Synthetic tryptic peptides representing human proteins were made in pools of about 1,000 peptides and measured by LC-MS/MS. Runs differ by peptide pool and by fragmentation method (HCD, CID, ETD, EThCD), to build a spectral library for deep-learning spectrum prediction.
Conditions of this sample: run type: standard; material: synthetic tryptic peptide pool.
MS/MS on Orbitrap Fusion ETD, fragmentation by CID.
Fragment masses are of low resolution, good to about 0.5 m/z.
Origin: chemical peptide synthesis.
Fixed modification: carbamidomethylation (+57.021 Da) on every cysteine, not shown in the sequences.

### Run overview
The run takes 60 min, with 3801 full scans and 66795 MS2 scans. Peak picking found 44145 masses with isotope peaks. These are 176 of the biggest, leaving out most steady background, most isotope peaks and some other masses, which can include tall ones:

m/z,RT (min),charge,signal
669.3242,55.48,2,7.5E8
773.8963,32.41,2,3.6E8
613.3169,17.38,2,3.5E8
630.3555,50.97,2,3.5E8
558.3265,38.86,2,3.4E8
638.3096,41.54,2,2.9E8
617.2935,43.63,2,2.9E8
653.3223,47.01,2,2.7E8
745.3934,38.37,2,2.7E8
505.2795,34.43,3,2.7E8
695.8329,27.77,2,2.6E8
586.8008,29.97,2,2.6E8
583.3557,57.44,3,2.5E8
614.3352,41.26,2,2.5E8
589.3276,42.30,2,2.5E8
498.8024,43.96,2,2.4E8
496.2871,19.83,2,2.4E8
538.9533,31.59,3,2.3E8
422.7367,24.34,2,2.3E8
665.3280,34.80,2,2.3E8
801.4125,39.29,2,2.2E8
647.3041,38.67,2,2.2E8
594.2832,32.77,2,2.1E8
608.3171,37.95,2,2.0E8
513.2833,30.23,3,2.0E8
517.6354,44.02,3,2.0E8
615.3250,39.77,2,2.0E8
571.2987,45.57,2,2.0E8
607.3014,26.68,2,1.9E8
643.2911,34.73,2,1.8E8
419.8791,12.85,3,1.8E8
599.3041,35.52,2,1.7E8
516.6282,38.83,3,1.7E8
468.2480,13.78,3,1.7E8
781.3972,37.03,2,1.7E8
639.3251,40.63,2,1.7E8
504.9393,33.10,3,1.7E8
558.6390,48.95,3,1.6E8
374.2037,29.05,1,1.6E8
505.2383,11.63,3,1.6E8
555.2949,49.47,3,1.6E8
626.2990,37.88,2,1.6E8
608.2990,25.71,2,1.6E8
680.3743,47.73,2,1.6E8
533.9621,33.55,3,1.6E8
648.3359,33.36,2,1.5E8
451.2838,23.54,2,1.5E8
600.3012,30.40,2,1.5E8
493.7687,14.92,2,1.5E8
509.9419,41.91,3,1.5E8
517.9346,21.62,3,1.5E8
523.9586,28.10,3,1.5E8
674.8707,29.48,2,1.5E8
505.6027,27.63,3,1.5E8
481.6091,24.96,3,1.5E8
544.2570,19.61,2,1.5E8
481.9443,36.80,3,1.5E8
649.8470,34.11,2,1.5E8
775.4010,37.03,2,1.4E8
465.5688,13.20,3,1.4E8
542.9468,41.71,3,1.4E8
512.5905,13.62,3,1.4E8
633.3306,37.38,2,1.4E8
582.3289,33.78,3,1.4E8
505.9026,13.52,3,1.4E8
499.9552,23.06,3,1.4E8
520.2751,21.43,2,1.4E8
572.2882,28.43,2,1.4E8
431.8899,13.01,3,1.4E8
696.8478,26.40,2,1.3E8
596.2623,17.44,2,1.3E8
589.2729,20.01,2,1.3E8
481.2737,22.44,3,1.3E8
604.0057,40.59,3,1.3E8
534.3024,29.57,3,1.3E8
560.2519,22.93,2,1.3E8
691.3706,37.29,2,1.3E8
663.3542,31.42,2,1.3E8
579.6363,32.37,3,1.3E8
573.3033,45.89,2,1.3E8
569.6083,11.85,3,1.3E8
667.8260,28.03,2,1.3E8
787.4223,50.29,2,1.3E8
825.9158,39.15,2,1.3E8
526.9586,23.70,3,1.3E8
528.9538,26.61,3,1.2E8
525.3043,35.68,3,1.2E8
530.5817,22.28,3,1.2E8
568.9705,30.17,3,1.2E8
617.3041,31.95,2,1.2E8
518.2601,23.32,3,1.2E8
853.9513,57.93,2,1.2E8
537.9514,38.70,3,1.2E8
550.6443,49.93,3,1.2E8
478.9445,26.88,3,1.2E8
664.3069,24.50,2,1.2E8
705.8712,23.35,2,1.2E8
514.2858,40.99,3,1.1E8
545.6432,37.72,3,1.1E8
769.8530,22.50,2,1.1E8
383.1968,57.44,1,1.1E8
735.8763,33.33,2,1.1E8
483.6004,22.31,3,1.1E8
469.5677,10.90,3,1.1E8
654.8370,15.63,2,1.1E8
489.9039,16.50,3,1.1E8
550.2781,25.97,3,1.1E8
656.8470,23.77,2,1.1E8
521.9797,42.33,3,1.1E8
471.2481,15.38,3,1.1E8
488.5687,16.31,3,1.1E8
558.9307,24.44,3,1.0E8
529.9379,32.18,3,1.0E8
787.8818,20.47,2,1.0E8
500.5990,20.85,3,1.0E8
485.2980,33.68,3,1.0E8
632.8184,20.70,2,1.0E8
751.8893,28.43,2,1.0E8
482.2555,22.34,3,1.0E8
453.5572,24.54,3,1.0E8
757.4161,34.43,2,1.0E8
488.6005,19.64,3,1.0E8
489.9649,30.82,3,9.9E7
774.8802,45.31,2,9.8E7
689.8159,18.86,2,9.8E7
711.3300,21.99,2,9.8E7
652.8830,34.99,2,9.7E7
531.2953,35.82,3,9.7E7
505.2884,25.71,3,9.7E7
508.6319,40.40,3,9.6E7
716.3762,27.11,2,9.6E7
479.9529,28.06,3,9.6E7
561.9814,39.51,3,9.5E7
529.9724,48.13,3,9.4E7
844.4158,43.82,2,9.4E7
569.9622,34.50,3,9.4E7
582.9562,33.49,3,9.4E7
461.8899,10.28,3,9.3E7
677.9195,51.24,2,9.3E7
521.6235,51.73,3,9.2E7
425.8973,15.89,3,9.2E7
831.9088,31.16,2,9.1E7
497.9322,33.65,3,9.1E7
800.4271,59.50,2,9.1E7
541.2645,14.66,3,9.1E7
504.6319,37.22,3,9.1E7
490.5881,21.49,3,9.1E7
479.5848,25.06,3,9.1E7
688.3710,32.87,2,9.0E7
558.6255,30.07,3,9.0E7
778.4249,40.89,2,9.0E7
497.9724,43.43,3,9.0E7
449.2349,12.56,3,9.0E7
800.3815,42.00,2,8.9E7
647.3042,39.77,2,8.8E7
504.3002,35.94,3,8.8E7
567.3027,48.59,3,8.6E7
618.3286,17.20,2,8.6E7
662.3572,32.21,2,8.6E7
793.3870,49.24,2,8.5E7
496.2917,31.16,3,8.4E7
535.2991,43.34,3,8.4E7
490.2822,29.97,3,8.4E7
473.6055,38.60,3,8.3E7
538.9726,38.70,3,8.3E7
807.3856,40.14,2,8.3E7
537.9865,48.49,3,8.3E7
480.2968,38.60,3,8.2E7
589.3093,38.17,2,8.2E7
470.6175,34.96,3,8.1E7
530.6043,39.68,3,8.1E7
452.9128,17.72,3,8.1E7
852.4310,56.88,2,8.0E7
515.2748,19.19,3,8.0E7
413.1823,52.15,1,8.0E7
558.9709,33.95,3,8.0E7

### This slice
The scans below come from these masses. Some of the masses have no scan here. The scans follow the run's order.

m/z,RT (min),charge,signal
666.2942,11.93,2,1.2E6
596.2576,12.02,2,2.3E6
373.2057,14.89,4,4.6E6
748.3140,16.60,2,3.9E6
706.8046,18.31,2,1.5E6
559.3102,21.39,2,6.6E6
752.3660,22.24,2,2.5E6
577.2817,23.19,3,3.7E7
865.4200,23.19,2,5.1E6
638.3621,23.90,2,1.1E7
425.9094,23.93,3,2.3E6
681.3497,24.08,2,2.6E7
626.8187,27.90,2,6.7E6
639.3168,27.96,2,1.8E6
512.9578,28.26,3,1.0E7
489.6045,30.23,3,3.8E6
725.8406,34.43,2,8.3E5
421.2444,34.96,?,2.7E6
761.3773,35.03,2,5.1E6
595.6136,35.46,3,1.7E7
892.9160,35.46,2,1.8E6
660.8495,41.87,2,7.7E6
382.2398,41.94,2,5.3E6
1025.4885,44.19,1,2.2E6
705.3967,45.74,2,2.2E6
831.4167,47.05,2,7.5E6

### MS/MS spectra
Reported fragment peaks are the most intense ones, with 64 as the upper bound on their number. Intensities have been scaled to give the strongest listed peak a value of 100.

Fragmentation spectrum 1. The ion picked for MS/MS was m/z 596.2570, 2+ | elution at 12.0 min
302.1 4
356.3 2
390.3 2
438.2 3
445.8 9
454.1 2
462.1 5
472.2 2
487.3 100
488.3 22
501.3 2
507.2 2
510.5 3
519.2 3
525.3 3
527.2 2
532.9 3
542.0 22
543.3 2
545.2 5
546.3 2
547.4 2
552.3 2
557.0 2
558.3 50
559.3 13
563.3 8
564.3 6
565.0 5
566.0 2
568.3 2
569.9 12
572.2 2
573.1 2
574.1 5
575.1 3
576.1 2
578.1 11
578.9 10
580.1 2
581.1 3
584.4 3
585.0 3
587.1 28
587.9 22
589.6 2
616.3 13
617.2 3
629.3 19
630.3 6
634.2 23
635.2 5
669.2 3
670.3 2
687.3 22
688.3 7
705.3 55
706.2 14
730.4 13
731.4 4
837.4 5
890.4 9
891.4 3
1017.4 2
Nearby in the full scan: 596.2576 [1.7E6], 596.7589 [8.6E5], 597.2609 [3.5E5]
Peak identities: 390.3 = y3 +TNR; 487.3 = y4 +P; 558.3 = y5 +A; 629.3 = y6 +A; 730.4 = y7 +T; 890.4 = y8 +C; 445.8 = y8(2+); 302.1 = b3 +DGE; 462.1 = b4 +C; 563.3 = b5 +T; 634.2 = b6 +A; 705.3 = b7 +A; 1017.4 = b10 +PTN; 545.2 = b5-H2O; 616.3 = b6-H2O; 687.3 = b7-H2O; 587.1 = precursor-H2O(2+); 488.3 = y4 iso1; 546.3 = b5-H2O iso1; 559.3 = y5 iso1; 617.2 = b6-H2O iso1; 630.3 = y6 iso1; 635.2 = b6 iso1; 688.3 = b7-H2O iso1; 706.2 = b7 iso1; 731.4 = y7 iso1; 891.4 = y8 iso1
ID: DGECTAAPTNR
Confidence in the match: confident, 99%

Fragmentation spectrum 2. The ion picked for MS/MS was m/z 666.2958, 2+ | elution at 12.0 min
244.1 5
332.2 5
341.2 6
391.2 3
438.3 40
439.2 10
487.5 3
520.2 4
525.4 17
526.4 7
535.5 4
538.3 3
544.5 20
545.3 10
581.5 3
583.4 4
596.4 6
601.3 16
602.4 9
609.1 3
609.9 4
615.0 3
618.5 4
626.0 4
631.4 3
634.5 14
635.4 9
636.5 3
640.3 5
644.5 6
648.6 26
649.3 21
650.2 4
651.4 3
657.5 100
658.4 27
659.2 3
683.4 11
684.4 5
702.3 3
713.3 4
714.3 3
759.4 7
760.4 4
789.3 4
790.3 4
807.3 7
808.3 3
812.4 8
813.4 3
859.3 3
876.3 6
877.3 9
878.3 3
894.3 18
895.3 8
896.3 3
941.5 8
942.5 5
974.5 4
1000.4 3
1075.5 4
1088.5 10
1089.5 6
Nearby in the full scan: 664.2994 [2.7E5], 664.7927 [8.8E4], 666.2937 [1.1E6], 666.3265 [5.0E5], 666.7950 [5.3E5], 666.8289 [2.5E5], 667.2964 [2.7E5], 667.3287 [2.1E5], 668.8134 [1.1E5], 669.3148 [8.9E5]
Peak identities: 341.2 = y3 +PPK; 438.3 = y4 +P; 525.4 = y5 +S; 596.4 = y6 +A; 683.4 = y7 +S; 812.4 = y8 +E; 941.5 = y9 +E; 391.2 = b3 +NEM[+15.9949]; 520.2 = b4 +E; 807.3 = b7 +ESA; 894.3 = b8 +S; 789.3 = b7-H2O; 790.3 = b7-NH3; 876.3 = b8-H2O; 877.3 = b8-NH3; 1088.5 = b10 or y10; 657.5 = precursor-H2O(2+); 439.2 = y4 iso1; 526.4 = y5 iso1; 684.4 = y7 iso1; 808.3 = b7 iso1; 813.4 = y8 iso1; 878.3 = b8-NH3 iso1; 895.3 = b8 iso1; 942.5 = y9 iso1
ID: NEM[+15.9949]EESASPPPK
Confidence in the match: confident, 99%

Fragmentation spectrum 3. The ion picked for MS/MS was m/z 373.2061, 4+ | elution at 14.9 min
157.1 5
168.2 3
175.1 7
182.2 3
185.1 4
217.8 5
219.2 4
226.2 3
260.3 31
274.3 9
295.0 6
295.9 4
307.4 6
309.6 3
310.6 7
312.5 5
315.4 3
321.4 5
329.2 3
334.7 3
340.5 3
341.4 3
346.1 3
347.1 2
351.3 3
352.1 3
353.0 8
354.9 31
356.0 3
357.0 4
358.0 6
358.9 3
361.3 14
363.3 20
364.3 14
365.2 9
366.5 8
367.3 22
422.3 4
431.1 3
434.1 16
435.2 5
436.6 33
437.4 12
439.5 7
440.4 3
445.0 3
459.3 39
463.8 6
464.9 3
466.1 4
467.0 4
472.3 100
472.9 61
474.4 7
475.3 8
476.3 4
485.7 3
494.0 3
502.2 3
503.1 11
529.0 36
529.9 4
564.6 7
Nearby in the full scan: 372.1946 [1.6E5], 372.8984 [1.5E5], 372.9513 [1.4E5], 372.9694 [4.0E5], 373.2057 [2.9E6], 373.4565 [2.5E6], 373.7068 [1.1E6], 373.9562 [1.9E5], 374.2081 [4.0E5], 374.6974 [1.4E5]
Peak identities: 175.1 = y1 +R; 436.6 = y7(2+); 472.3 = y8(2+) +A; 529.0 = y9(2+) +L; 226.2 = b2 +PQ; 363.3 = b3 +H; 434.1 = b4 +A; 274.3 = b5(2+) +L; 366.5 = b7(2+) +AL; 472.9 = b9(2+) +RG; 435.2 = b4 iso1
ID: PQHALALRGQQDR
Confidence in the match: confident, 99%

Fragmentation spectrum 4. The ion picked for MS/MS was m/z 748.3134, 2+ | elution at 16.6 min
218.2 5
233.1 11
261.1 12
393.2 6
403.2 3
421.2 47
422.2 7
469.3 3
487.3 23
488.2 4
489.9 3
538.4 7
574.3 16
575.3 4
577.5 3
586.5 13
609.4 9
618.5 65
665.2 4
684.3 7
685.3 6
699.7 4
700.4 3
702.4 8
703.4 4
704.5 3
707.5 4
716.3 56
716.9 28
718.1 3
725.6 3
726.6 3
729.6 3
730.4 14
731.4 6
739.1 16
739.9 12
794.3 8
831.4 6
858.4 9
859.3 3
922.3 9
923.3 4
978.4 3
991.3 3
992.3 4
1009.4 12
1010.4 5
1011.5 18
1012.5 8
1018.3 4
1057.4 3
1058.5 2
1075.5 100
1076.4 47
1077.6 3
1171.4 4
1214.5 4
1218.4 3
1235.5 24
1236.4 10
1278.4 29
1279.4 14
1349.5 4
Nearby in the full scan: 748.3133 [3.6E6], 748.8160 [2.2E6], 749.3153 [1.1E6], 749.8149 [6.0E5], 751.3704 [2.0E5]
Peak identities: 218.2 = y2 +AK; 487.3 = y5 +PGD; 574.3 = y6 +S; 702.4 = y7 +Q; 831.4 = y8 +E; 978.4 = y9 +M[+15.9949]; 489.9 = y9(2+); 1075.5 = y10 +P; 538.4 = y10(2+); 1235.5 = y11 +C; 618.5 = y11(2+); 261.1 = b2 +PY; 421.2 = b3 +C; 665.2 = b5 +PM[+15.9949]; 794.3 = b6 +E; 922.3 = b7 +Q; 1009.4 = b8 +S; 1278.4 = b11 +PGD; 1349.5 = b12 +A; 469.3 = y5-H2O; 684.3 = y7-H2O; 1057.4 = y10-H2O; 1218.4 = y11-NH3; 609.4 = y11-H2O(2+); 403.2 = b3-H2O; 991.3 = b8-H2O; 992.3 = b8-NH3; 233.1 = a2; 393.2 = a3; 739.1 = precursor-H2O(2+); 422.2 = b3 iso1; 488.2 = y5 iso1; 575.3 = y6 iso1; 703.4 = y7 iso1; 923.3 = b7 iso1; 1010.4 = b8 iso1; 1076.4 = y10 iso1; 1236.4 = y11 iso1; 1279.4 = b11 iso1
ID: PYCPM[+15.9949]EQSPGDAK
Confidence in the match: confident, 99%

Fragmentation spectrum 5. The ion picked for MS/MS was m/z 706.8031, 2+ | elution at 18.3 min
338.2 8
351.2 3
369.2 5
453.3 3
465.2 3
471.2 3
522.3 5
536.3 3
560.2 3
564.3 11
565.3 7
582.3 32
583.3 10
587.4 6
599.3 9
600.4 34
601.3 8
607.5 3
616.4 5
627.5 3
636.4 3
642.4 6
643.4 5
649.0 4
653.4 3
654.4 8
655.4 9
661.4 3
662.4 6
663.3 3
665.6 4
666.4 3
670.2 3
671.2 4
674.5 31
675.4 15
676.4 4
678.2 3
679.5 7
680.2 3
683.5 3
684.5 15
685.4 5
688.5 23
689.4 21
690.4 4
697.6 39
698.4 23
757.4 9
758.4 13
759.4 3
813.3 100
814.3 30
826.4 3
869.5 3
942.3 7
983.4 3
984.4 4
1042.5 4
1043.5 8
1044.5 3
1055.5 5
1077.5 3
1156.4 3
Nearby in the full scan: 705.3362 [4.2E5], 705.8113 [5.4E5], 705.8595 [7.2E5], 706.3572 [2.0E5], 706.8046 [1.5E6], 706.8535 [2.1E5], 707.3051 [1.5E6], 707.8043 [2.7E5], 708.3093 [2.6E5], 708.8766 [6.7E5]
Peak identities: 587.4 = y5; 813.3 = y7 +PE; 942.3 = y8 +E; 471.2 = b4; 600.4 = b5 +E; 826.4 = b7 +PE; 453.3 = b4-H2O; 582.3 = b5-H2O; 679.5 = b6-H2O; 601.3 = b5 iso1; 814.3 = y7 iso1
ID: EKNVEPENM[+15.9949]SGY
Confidence in the match: confident, 99%

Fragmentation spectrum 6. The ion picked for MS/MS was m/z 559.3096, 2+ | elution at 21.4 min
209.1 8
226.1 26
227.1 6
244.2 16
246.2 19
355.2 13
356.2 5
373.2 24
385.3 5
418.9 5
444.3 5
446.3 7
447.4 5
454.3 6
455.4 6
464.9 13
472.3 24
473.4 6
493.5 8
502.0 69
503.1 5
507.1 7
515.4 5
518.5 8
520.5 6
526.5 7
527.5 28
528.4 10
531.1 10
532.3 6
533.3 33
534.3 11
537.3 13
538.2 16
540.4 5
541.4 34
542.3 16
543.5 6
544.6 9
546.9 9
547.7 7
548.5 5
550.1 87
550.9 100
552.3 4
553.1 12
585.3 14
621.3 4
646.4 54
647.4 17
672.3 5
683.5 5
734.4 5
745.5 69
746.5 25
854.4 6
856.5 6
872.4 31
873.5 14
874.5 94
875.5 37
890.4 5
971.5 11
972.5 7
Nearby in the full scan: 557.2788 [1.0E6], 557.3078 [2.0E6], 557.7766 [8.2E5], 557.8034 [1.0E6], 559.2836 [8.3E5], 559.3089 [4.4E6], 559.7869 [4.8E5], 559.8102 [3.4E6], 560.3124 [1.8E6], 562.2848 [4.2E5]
Peak identities: 246.2 = y2 +VK; 446.3 = y4 +AE; 533.3 = y5 +S; 646.4 = y6 +L; 745.5 = y7 +V; 874.5 = y8 +E; 502.0 = y9(2+) +K; 244.2 = b2 +DK; 373.2 = b3 +E; 472.3 = b4 +V; 585.3 = b5 +L; 672.3 = b6 +S; 872.4 = b8 +AE; 971.5 = b9 +V; 856.5 = y8-H2O; 226.1 = b2-H2O; 355.2 = b3-H2O; 454.3 = b4-H2O; 854.4 = b8-H2O; 444.3 = a4; 550.1 = precursor-H2O(2+); 473.4 = b4 iso1; 534.3 = y5 iso1; 647.4 = y6 iso1; 746.5 = y7 iso1; 873.5 = b8 iso1; 875.5 = y8 iso1; 972.5 = b9 iso1
ID: DKEVLSAEVK
Confidence in the match: confident, 99%

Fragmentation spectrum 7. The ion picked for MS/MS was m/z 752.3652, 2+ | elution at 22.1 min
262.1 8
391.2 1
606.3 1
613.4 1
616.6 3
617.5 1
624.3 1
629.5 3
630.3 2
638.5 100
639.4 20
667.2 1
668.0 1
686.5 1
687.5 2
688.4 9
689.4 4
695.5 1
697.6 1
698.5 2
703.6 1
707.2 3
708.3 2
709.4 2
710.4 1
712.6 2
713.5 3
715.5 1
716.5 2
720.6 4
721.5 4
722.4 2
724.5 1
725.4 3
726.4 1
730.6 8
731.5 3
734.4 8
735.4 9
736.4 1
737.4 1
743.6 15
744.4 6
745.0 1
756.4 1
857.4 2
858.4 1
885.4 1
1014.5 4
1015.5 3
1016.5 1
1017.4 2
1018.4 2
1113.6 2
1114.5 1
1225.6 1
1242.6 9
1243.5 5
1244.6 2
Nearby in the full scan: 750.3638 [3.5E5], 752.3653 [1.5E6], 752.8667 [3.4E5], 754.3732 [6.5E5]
Peak identities: no assignments
ID: not identified

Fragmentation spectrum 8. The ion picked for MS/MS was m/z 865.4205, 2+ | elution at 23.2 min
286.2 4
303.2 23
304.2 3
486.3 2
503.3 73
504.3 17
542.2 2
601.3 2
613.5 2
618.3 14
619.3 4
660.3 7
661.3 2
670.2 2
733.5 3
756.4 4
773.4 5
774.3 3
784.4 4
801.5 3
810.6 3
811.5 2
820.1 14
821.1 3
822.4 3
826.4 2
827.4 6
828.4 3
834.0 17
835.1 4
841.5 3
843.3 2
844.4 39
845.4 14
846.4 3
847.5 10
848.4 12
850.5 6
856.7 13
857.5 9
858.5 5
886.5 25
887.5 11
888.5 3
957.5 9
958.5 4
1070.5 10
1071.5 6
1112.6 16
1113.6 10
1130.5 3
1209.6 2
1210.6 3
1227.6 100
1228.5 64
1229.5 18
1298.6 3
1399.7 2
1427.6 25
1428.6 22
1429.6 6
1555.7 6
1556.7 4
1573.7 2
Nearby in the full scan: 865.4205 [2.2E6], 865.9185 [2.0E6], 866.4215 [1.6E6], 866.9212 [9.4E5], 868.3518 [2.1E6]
Peak identities: 303.2 = y2 +QR; 503.3 = y4 +AE; 618.3 = y5 +D; 844.4 = y7 +PE; 957.5 = y8 +L; 1070.5 = y9 +L; 660.3 = b5; 773.4 = b6 +L; 886.5 = b7 +L; 1112.6 = b9 +PE; 1227.6 = b10 +D; 1298.6 = b11 +A; 1427.6 = b12 +E; 1555.7 = b13 +Q; 286.2 = y2-NH3; 601.3 = y5-NH3; 826.4 = y7-H2O; 827.4 = y7-NH3; 756.4 = b6-NH3; 1210.6 = b10-NH3; 1399.7 = a12; 856.7 = precursor-H2O(2+); 619.3 = y5 iso1; 661.3 = b5 iso1; 774.3 = b6 iso1; 828.4 = y7-NH3 iso1; 845.4 = y7 iso1; 887.5 = b7 iso1; 958.5 = y8 iso1; 1071.5 = y9 iso1; 1113.6 = b9 iso1; 1228.5 = b10 iso1; 1428.6 = b12 iso1; 1556.7 = b13 iso1
ID: SCQQRLLPEDAEQR
Confidence in the match: confident, 99%

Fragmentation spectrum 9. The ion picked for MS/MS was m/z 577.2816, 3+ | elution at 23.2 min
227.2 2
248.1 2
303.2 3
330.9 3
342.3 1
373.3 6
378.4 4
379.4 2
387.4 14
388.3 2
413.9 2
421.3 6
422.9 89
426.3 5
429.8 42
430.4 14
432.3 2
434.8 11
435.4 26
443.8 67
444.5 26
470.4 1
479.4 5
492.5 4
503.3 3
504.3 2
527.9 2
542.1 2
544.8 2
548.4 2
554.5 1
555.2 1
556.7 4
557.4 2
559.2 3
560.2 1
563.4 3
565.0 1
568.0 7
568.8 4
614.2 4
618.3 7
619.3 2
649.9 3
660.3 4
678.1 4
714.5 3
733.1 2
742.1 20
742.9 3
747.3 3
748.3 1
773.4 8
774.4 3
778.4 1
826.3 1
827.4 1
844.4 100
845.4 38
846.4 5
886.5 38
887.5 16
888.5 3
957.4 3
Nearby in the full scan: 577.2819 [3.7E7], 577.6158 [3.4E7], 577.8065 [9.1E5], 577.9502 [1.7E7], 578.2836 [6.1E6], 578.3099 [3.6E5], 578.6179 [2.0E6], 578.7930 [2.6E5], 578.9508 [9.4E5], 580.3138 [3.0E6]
The same neutral mass as scan 8, in a different charge state and at about the same time. Shared peaks include that scan's b5, b6, b7, y2, y4, y5, y7 and y8.
Peak identities: 303.2 = y2 +QR; 503.3 = y4 +AE; 618.3 = y5 +D; 747.3 = y6 +E; 844.4 = y7 +P; 422.9 = y7(2+); 957.4 = y8 +L; 479.4 = y8(2+); 678.1 = y11(2+) +QRL; 742.1 = y12(2+) +Q; 248.1 = b2 +SC; 660.3 = b5 +QQR; 773.4 = b6 +L; 387.4 = b6(2+); 886.5 = b7 +L; 443.8 = b7(2+); 492.5 = b8(2+) +P; 649.9 = b11(2+) +EDA; 714.5 = b12(2+) +E; 434.8 = b7-H2O(2+); 619.3 = y5 iso1; 748.3 = y6 iso1; 774.4 = b6 iso1; 845.4 = y7 iso1; 887.5 = b7 iso1
ID: SCQQRLLPEDAEQR
Confidence in the match: confident, 99%

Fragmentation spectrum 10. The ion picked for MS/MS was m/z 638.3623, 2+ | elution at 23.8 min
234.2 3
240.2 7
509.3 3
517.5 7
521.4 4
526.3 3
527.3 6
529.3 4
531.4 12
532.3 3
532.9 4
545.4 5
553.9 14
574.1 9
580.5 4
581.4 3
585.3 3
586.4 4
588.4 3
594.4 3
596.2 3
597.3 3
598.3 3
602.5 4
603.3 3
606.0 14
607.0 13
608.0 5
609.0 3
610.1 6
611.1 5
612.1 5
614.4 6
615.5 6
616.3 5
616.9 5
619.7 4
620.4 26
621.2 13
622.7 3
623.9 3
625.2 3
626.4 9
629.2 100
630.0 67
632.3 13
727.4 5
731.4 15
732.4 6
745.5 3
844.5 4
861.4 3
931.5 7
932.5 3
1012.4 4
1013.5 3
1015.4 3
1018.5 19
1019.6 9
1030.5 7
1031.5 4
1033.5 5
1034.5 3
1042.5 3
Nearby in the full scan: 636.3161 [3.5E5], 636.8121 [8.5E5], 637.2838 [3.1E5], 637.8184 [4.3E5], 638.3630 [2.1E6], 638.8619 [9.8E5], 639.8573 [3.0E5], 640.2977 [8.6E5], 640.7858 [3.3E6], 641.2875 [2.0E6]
Peak identities: 234.2 = y2 +SK; 531.4 = y5 +PSI; 632.3 = y6 +T; 731.4 = y7 +V; 844.5 = y8 +L; 931.5 = y9 +S; 1018.5 = y10 +S; 574.1 = y11(2+) +K; 545.4 = b5; 745.5 = b7 +VT; 1042.5 = b10 +PSI; 614.4 = y6-H2O; 240.2 = b2-H2O; 527.3 = b5-H2O; 626.4 = b6-H2O; 727.4 = b7-H2O; 629.2 = precursor-H2O(2+); 532.3 = y5 iso1; 732.4 = y7 iso1; 932.5 = y9 iso1; 1019.6 = y10 iso1
ID: EKSSLVTPSISK
Confidence in the match: confident, 99%

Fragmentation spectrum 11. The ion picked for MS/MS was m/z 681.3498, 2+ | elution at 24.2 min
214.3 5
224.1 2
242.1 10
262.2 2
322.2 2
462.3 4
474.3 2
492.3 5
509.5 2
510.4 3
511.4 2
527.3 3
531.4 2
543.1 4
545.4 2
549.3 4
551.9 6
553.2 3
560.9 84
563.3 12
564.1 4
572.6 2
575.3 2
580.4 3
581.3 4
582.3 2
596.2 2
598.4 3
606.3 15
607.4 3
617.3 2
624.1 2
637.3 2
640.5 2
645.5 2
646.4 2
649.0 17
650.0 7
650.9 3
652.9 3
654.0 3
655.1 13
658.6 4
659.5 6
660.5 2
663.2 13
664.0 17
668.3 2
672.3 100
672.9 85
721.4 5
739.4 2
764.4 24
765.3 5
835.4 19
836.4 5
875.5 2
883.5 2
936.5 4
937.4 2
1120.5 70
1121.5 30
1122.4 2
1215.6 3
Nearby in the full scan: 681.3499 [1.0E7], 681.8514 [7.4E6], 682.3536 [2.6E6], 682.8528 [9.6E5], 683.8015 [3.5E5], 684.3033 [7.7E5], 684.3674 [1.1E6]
Peak identities: 262.2 = y2 +DK; 462.3 = y4 +SL; 549.3 = y5 +S; 606.3 = y6 +G; 764.4 = y8 +SA; 835.4 = y9 +A; 936.5 = y10 +T; 1120.5 = y12 +PS; 560.9 = y12(2+); 242.1 = b2 +QL; 527.3 = b5 +PST; 598.4 = b6 +A; 224.1 = b2-H2O; 322.2 = b3-NH3; 580.4 = b6-H2O; 581.3 = b6-NH3; 668.3 = b7-NH3; 739.4 = b8-NH3; 214.3 = a2; 672.3 = precursor-H2O(2+); 582.3 = b6-NH3 iso1; 607.4 = y6 iso1; 765.3 = y8 iso1; 836.4 = y9 iso1; 937.4 = y10 iso1; 1121.5 = y12 iso1
ID: QLPSTASAGSSLDK
Confidence in the match: confident, 99%

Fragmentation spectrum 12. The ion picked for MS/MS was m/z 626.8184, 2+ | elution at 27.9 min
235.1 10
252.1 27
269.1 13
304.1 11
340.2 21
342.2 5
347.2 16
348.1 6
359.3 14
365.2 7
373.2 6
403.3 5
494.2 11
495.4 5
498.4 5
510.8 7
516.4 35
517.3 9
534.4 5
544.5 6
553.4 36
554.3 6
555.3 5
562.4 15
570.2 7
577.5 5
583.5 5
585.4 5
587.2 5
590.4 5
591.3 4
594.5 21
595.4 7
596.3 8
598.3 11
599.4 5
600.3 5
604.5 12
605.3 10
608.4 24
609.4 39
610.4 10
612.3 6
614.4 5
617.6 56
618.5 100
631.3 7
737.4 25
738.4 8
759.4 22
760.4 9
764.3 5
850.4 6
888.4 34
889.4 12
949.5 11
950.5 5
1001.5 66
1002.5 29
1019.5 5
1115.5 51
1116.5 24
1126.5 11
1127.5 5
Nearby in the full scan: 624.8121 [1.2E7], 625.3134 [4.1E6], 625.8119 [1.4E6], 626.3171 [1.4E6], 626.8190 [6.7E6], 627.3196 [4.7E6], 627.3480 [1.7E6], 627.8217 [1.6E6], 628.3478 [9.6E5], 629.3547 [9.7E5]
Peak identities: 304.1 = y2 +RE; 403.3 = y3 +V; 516.4 = y4 +L; 631.3 = y5 +D; 759.4 = y6 +Q; 888.4 = y7 +E; 1001.5 = y8 +L; 1115.5 = y9 +N; 252.1 = b2 +HN; 365.2 = b3 +L; 494.2 = b4 +E; 737.4 = b6 +QD; 850.4 = b7 +L; 949.5 = b8 +V; 553.4 = b9(2+) +R; 235.1 = b2-NH3; 347.2 = b3-H2O; 617.6 = precursor-H2O(2+); 517.3 = y4 iso1; 738.4 = b6 iso1; 760.4 = y6 iso1; 889.4 = y7 iso1; 950.5 = b8 iso1; 1002.5 = y8 iso1; 1116.5 = y9 iso1
ID: HNLEQDLVRE
Confidence in the match: confident, 99%

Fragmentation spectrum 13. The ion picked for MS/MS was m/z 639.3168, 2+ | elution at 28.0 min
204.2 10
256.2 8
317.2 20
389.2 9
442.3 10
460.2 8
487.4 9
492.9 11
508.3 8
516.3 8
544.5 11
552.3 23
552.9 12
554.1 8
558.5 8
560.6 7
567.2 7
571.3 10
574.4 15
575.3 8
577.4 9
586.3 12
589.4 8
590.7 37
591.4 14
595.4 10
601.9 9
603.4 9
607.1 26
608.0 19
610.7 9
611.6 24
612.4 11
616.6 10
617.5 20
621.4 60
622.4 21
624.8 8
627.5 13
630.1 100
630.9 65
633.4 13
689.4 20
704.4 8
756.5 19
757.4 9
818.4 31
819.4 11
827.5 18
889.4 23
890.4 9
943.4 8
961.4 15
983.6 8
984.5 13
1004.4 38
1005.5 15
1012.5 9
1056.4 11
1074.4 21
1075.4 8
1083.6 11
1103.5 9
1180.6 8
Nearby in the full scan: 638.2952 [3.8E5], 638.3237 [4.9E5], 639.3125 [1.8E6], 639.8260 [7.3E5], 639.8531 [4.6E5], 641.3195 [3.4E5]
Peak identities: 204.2 = y2 +GK; 317.2 = y3 +L; 487.4 = y5 +GI; 574.4 = y6 +S; 689.4 = y7 +D; 818.4 = y8 +E; 889.4 = y9 +A; 1004.4 = y10 +D; 1103.5 = y11 +V; 552.3 = y11(2+); 389.2 = b4; 460.2 = b5 +A; 589.4 = b6 +E; 704.4 = b7 +D; 961.4 = b10 +SGI; 1074.4 = b11 +L; 256.2 = b3-H2O; 571.3 = b6-H2O; 943.4 = b10-H2O; 1056.4 = b11-H2O; 630.1 = precursor-H2O(2+); 575.3 = y6 iso1; 819.4 = y8 iso1; 890.4 = y9 iso1; 1005.5 = y10 iso1; 1075.4 = b11 iso1
ID: SSVDAEDSGILGK
Confidence in the match: confident, 99%

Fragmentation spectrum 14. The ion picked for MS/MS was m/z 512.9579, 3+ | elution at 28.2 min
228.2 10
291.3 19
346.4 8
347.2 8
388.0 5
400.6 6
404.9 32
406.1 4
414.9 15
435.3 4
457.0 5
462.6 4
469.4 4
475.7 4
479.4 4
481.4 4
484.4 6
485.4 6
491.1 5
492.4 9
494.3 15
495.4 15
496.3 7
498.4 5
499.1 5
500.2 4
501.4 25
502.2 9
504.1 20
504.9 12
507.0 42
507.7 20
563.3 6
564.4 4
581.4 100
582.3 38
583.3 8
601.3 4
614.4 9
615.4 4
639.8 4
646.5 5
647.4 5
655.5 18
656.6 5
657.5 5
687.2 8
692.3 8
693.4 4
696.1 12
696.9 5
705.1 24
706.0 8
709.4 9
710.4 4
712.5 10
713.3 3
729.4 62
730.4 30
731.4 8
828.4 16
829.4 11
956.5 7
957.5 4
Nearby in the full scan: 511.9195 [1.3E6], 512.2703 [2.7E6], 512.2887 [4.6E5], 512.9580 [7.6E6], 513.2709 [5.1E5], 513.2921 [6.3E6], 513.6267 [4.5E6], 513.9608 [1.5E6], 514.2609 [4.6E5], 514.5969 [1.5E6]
Peak identities: 347.2 = y3 +TVK; 484.4 = y4 +H; 581.4 = y5 +P; 291.3 = y5(2+); 709.4 = y6 +Q; 404.9 = y7(2+) +V; 655.5 = y11(2+); 705.1 = y12(2+) +V; 228.2 = b2 +KV; 501.4 = b4 +CL; 614.4 = b5 +L; 729.4 = b6 +D; 828.4 = b7 +V; 414.9 = b7(2+); 956.5 = b8 +Q; 563.3 = y5-H2O; 696.1 = b12(2+) or y12-H2O(2+); 507.0 = precursor-H2O(3+); 502.2 = b4 iso1; 582.3 = y5 iso1; 615.4 = b5 iso1; 710.4 = y6 iso1; 730.4 = b6 iso1; 957.5 = b8 iso1
ID: KVCLLDVQPHTVK
Confidence in the match: confident, 99%

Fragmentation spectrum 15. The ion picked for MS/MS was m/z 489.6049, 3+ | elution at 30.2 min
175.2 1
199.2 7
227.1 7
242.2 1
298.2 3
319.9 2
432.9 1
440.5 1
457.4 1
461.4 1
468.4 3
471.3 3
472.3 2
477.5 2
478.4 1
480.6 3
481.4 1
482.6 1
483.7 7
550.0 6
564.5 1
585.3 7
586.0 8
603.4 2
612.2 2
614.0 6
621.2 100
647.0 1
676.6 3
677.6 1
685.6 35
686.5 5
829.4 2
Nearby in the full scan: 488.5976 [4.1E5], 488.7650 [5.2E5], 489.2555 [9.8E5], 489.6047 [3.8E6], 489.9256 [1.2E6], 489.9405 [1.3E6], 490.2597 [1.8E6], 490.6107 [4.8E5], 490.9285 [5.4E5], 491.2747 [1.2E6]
Peak identities: 550.0 = y9(2+); 621.2 = y11(2+) +AA; 685.6 = y12(2+) +E; 227.1 = b2 +PE; 298.2 = b3 +A; 319.9 = b6(2+) +ALR; 676.6 = y12-H2O(2+); 199.2 = a2; 483.7 = precursor-H2O(3+)
ID: PEAALRPEVSLER
Confidence in the match: confident, 99%

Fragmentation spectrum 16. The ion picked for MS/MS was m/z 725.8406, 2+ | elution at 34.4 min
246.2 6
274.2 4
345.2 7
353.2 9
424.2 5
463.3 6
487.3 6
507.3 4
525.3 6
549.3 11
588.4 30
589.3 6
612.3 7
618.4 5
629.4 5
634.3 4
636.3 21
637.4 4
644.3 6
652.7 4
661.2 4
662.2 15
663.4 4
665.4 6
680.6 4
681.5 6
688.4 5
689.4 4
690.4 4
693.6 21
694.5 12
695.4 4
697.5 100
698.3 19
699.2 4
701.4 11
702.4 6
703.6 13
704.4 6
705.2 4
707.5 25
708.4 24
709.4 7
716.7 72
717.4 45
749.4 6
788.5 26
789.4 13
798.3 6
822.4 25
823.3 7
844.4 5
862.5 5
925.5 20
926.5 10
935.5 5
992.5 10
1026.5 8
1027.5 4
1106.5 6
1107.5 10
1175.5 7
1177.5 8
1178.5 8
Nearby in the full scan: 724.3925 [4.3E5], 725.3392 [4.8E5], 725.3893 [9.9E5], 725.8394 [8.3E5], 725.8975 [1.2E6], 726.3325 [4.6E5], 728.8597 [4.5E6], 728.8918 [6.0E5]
Peak identities: 549.3 = y5; 636.3 = y6 +S; 822.4 = y7 +W; 935.5 = y8 +L; 992.5 = y9 +G; 1106.5 = y10 +N; 1177.5 = y11 +A; 274.2 = b2 +CL; 345.2 = b3 +A; 629.4 = b6 +NGL; 1175.5 = b11; 618.4 = y6-H2O; 612.3 = b6-NH3; 798.3 = b7-NH3; 246.2 = a2; 716.7 = precursor-H2O(2+); 637.4 = y6 iso1; 823.3 = y7 iso1
ID: CLANGLWSGSETR
Confidence in the match: confident, 99%

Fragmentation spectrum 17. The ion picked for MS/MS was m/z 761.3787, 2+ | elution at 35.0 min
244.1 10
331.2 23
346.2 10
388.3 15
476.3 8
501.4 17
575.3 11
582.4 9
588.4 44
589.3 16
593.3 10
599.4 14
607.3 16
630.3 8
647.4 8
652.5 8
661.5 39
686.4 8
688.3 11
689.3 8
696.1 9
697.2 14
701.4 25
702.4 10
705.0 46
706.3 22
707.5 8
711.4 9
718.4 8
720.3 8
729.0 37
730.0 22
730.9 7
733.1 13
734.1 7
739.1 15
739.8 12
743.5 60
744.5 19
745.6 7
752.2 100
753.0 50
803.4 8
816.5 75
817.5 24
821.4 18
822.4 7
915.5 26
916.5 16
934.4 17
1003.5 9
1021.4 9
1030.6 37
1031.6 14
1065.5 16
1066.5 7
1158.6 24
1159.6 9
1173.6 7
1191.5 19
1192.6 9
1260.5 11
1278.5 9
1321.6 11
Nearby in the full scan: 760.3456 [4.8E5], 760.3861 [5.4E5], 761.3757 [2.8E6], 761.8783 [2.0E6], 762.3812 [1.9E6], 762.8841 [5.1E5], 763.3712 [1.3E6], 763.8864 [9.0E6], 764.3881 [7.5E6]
Peak identities: 244.1 = y2 +PK; 331.2 = y3 +S; 388.3 = y4 +G; 501.4 = y5 +L; 588.4 = y6 +S; 701.4 = y7 +L; 816.5 = y8 +D; 915.5 = y9 +V; 1030.6 = y10 +D; 1158.6 = y11 +Q; 1321.6 = y12 +M[+31.9898]; 661.5 = y12(2+); 705.0 = y13(2+) +S; 607.3 = b5; 706.3 = b6 +V; 821.4 = b7 +D; 934.4 = b8 +L; 1021.4 = b9 +S; 1191.5 = b11 +LG; 1278.5 = b12 +S; 346.2 = b3-H2O; 688.3 = b6-H2O; 803.4 = b7-H2O; 1003.5 = b9-H2O; 1173.6 = b11-H2O; 1260.5 = b12-H2O; 752.2 = precursor-H2O(2+); 702.4 = y7 iso1; 707.5 = b6 iso1; 817.5 = y8 iso1; 822.4 = b7 iso1; 1031.6 = y10 iso1; 1159.6 = y11 iso1; 1192.6 = b11 iso1
ID: ISM[+31.9898]QDVDLSLGSPK
Confidence in the match: fairly confident, 90%

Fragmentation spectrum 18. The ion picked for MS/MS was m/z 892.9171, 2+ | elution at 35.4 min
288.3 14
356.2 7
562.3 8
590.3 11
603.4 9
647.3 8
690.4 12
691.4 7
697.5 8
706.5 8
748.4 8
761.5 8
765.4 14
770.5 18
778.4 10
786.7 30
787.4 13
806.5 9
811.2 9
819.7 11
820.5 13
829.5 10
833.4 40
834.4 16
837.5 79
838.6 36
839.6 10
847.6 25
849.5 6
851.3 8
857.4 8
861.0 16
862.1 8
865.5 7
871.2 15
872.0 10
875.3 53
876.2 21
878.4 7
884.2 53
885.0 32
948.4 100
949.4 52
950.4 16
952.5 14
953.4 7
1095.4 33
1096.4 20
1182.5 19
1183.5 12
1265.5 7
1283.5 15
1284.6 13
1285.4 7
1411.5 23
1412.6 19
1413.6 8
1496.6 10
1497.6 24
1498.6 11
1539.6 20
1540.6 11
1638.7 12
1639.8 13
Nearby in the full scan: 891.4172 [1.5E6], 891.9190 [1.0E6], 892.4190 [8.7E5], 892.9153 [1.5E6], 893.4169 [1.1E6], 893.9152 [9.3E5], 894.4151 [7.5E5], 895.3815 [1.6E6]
Peak identities: 603.4 = y5; 690.4 = y6 +S; 837.5 = y7 +F; 952.5 = y8 +D; 590.3 = b4; 647.3 = b5 +G; 833.4 = b6 +W; 948.4 = b7 +D; 1095.4 = b8 +F; 1182.5 = b9 +S; 1283.5 = b10 +T; 1411.5 = b11 +Q; 706.5 = b11(2+); 1539.6 = b12 +Q; 770.5 = b12(2+); 1638.7 = b13 +V; 356.2 = y3-H2O; 1265.5 = b10-H2O; 697.5 = b11-H2O(2+); 562.3 = a4; 884.2 = precursor-H2O(2+); 834.4 = b6 iso1; 838.6 = y7 iso1; 949.4 = b7 iso1; 953.4 = y8 iso1; 1096.4 = b8 iso1; 1183.5 = b9 iso1; 1284.6 = b10 iso1; 1412.6 = b11 iso1; 1540.6 = b12 iso1; 1639.8 = b13 iso1
ID: RCCLGWDFSTQQVK
Confidence in the match: confident, 99%

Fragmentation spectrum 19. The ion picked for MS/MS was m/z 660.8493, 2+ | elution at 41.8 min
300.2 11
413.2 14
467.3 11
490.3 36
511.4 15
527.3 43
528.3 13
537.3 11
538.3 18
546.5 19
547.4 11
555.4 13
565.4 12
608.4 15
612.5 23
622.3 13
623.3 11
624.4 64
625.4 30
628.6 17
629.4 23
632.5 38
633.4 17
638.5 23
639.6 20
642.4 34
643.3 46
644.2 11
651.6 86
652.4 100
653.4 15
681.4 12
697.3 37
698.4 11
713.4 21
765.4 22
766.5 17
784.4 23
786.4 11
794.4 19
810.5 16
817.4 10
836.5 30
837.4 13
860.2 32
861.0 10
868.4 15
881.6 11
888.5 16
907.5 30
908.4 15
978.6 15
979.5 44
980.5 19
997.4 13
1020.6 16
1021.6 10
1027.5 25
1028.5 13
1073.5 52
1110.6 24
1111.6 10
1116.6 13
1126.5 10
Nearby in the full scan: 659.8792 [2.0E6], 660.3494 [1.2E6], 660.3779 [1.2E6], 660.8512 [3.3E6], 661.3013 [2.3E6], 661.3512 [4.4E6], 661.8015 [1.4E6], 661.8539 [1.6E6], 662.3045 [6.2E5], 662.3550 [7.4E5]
Peak identities: 565.4 = y5; 652.4 = y6 +S; 765.4 = y7 +I; 836.5 = y8 +A; 907.5 = y9 +A; 1020.6 = y10 +L; 300.2 = b3 +NGQ; 413.2 = b4 +L; 555.4 = b6 +AA; 1116.6 = b11; 467.3 = b5-NH3; 537.3 = b6-H2O; 538.3 = b6-NH3; 651.6 = precursor-H2O(2+); 653.4 = y6 iso1; 837.4 = y8 iso1; 908.4 = y9 iso1; 1021.6 = y10 iso1
ID: NGQLAAISDFVGK isolated at M+1
Confidence in the match: fairly confident, 90%

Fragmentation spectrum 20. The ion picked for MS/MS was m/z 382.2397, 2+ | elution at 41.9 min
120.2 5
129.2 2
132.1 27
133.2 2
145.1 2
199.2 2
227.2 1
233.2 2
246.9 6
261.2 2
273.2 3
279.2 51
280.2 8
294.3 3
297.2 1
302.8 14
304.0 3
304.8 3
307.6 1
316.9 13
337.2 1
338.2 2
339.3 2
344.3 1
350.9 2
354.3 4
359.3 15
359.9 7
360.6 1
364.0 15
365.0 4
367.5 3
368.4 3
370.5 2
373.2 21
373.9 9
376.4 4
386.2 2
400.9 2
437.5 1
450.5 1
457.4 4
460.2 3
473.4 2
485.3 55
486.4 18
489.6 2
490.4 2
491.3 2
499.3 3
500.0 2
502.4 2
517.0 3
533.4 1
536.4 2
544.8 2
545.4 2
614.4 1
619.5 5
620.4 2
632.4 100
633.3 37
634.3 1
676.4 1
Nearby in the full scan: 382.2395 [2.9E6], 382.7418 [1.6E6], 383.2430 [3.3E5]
Peak identities: 132.1 = y1 +L; 279.2 = y2 +F; 619.5 = y5 +KLV; 273.2 = b3 +SGK; 485.3 = b5 +LV; 632.4 = b6 +F; 316.9 = b6(2+); 368.4 = b4-H2O; 457.4 = a5; 373.2 = precursor-H2O(2+); 120.2 = immonium F; 486.4 = b5 iso1; 620.4 = y5 iso1; 633.3 = b6 iso1
ID: SGKLVFL
Confidence in the match: confident, 98%

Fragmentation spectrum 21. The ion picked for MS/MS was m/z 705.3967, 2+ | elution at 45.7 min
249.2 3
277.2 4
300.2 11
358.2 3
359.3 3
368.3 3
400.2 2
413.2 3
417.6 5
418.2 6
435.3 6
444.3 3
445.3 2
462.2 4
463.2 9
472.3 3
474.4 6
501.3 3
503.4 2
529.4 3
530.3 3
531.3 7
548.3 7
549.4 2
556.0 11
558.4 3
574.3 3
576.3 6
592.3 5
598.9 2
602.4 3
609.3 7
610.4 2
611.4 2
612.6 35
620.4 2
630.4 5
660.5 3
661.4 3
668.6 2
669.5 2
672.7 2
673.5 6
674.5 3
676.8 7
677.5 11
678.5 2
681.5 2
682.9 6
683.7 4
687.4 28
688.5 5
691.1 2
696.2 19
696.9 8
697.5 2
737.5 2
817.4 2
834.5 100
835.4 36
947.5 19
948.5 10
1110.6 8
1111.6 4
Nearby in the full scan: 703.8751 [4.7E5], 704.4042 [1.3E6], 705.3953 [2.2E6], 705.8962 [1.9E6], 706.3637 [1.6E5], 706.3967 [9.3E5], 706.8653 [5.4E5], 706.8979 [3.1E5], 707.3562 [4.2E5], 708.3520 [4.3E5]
Peak identities: 462.2 = y4; 609.3 = y5 +F; 737.5 = y6 +K; 834.5 = y7 +P; 947.5 = y8 +L; 1110.6 = y9 +Y; 556.0 = y9(2+); 612.6 = y10(2+) +L; 300.2 = b3 +GEL; 463.2 = b4 +Y; 576.3 = b5 +L; 948.5 = b8 +PKF; 358.2 = y3-NH3; 444.3 = y4-H2O; 592.3 = y5-NH3; 817.4 = y7-NH3; 558.4 = b5-H2O; 435.3 = a4; 548.3 = a5; 696.2 = precursor-H2O(2+); 610.4 = y5 iso1; 835.4 = y7 iso1; 1111.6 = y9 iso1
ID: GELYLPKFSISR
Confidence in the match: confident, 99%

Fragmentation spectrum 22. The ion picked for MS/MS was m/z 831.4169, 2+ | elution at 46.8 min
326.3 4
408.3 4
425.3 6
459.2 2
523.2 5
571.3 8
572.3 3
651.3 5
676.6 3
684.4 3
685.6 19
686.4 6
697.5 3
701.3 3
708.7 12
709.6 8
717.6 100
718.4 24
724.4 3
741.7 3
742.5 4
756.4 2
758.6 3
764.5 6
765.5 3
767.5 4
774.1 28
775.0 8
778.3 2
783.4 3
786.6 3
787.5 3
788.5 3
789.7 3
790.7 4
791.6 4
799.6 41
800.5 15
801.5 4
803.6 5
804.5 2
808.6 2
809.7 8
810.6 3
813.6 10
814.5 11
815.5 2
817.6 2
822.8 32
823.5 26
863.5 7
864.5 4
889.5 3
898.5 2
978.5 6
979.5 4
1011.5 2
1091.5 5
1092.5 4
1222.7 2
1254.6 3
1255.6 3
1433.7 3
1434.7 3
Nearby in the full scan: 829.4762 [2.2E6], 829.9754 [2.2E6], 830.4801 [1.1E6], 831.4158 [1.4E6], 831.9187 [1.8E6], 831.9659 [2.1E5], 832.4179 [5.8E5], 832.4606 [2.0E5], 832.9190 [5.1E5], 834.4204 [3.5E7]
Peak identities: 408.3 = y3 +M[+15.9949]NK; 523.2 = y4 +D; 651.3 = y5 +K; 764.5 = y6 +L; 863.5 = y7 +V; 978.5 = y8 +D; 1091.5 = y9 +L; 1222.7 = y10 +M; 1433.7 = y12 +PN; 717.6 = y12(2+); 774.1 = y13(2+) +I; 326.3 = b3 +DIP; 571.3 = b5 +NM; 684.4 = b6 +L; 799.6 = b7 +D; 898.5 = b8 +V; 1011.5 = b9 +L; 1254.6 = b11 +KD; 822.8 = precursor-H2O(2+); 572.3 = b5 iso1; 765.5 = y6 iso1; 800.5 = b7 iso1; 864.5 = y7 iso1; 979.5 = y8 iso1; 1092.5 = y9 iso1; 1255.6 = b11 iso1; 1434.7 = y12 iso1
ID: DIPNMLDVLKDM[+15.9949]NK
Confidence in the match: confident, 99%

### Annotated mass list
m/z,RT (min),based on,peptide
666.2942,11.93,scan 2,NEM[+15.9949]EESASPPPK
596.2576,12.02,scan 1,DGECTAAPTNR
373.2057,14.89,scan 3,PQHALALRGQQDR
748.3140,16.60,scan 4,PYCPM[+15.9949]EQSPGDAK
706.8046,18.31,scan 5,EKNVEPENM[+15.9949]SGY
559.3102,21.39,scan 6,DKEVLSAEVK
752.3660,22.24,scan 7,not assigned
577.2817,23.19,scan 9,SCQQRLLPEDAEQR
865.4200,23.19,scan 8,SCQQRLLPEDAEQR
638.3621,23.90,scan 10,EKSSLVTPSISK
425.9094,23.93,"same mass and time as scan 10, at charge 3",EKSSLVTPSISK
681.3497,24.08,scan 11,QLPSTASAGSSLDK
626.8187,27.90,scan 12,HNLEQDLVRE
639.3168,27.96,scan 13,SSVDAEDSGILGK
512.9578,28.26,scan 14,KVCLLDVQPHTVK
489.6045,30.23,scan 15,PEAALRPEVSLER
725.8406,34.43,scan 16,CLANGLWSGSETR
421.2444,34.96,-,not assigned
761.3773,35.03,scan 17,ISM[+31.9898]QDVDLSLGSPK
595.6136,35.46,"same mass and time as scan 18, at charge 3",RCCLGWDFSTQQVK
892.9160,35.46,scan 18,RCCLGWDFSTQQVK
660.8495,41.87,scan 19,NGQLAAISDFVGK isolated at M+1
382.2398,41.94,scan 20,SGKLVFL
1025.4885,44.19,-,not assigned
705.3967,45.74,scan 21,GELYLPKFSISR
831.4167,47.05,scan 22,DIPNMLDVLKDM[+15.9949]NK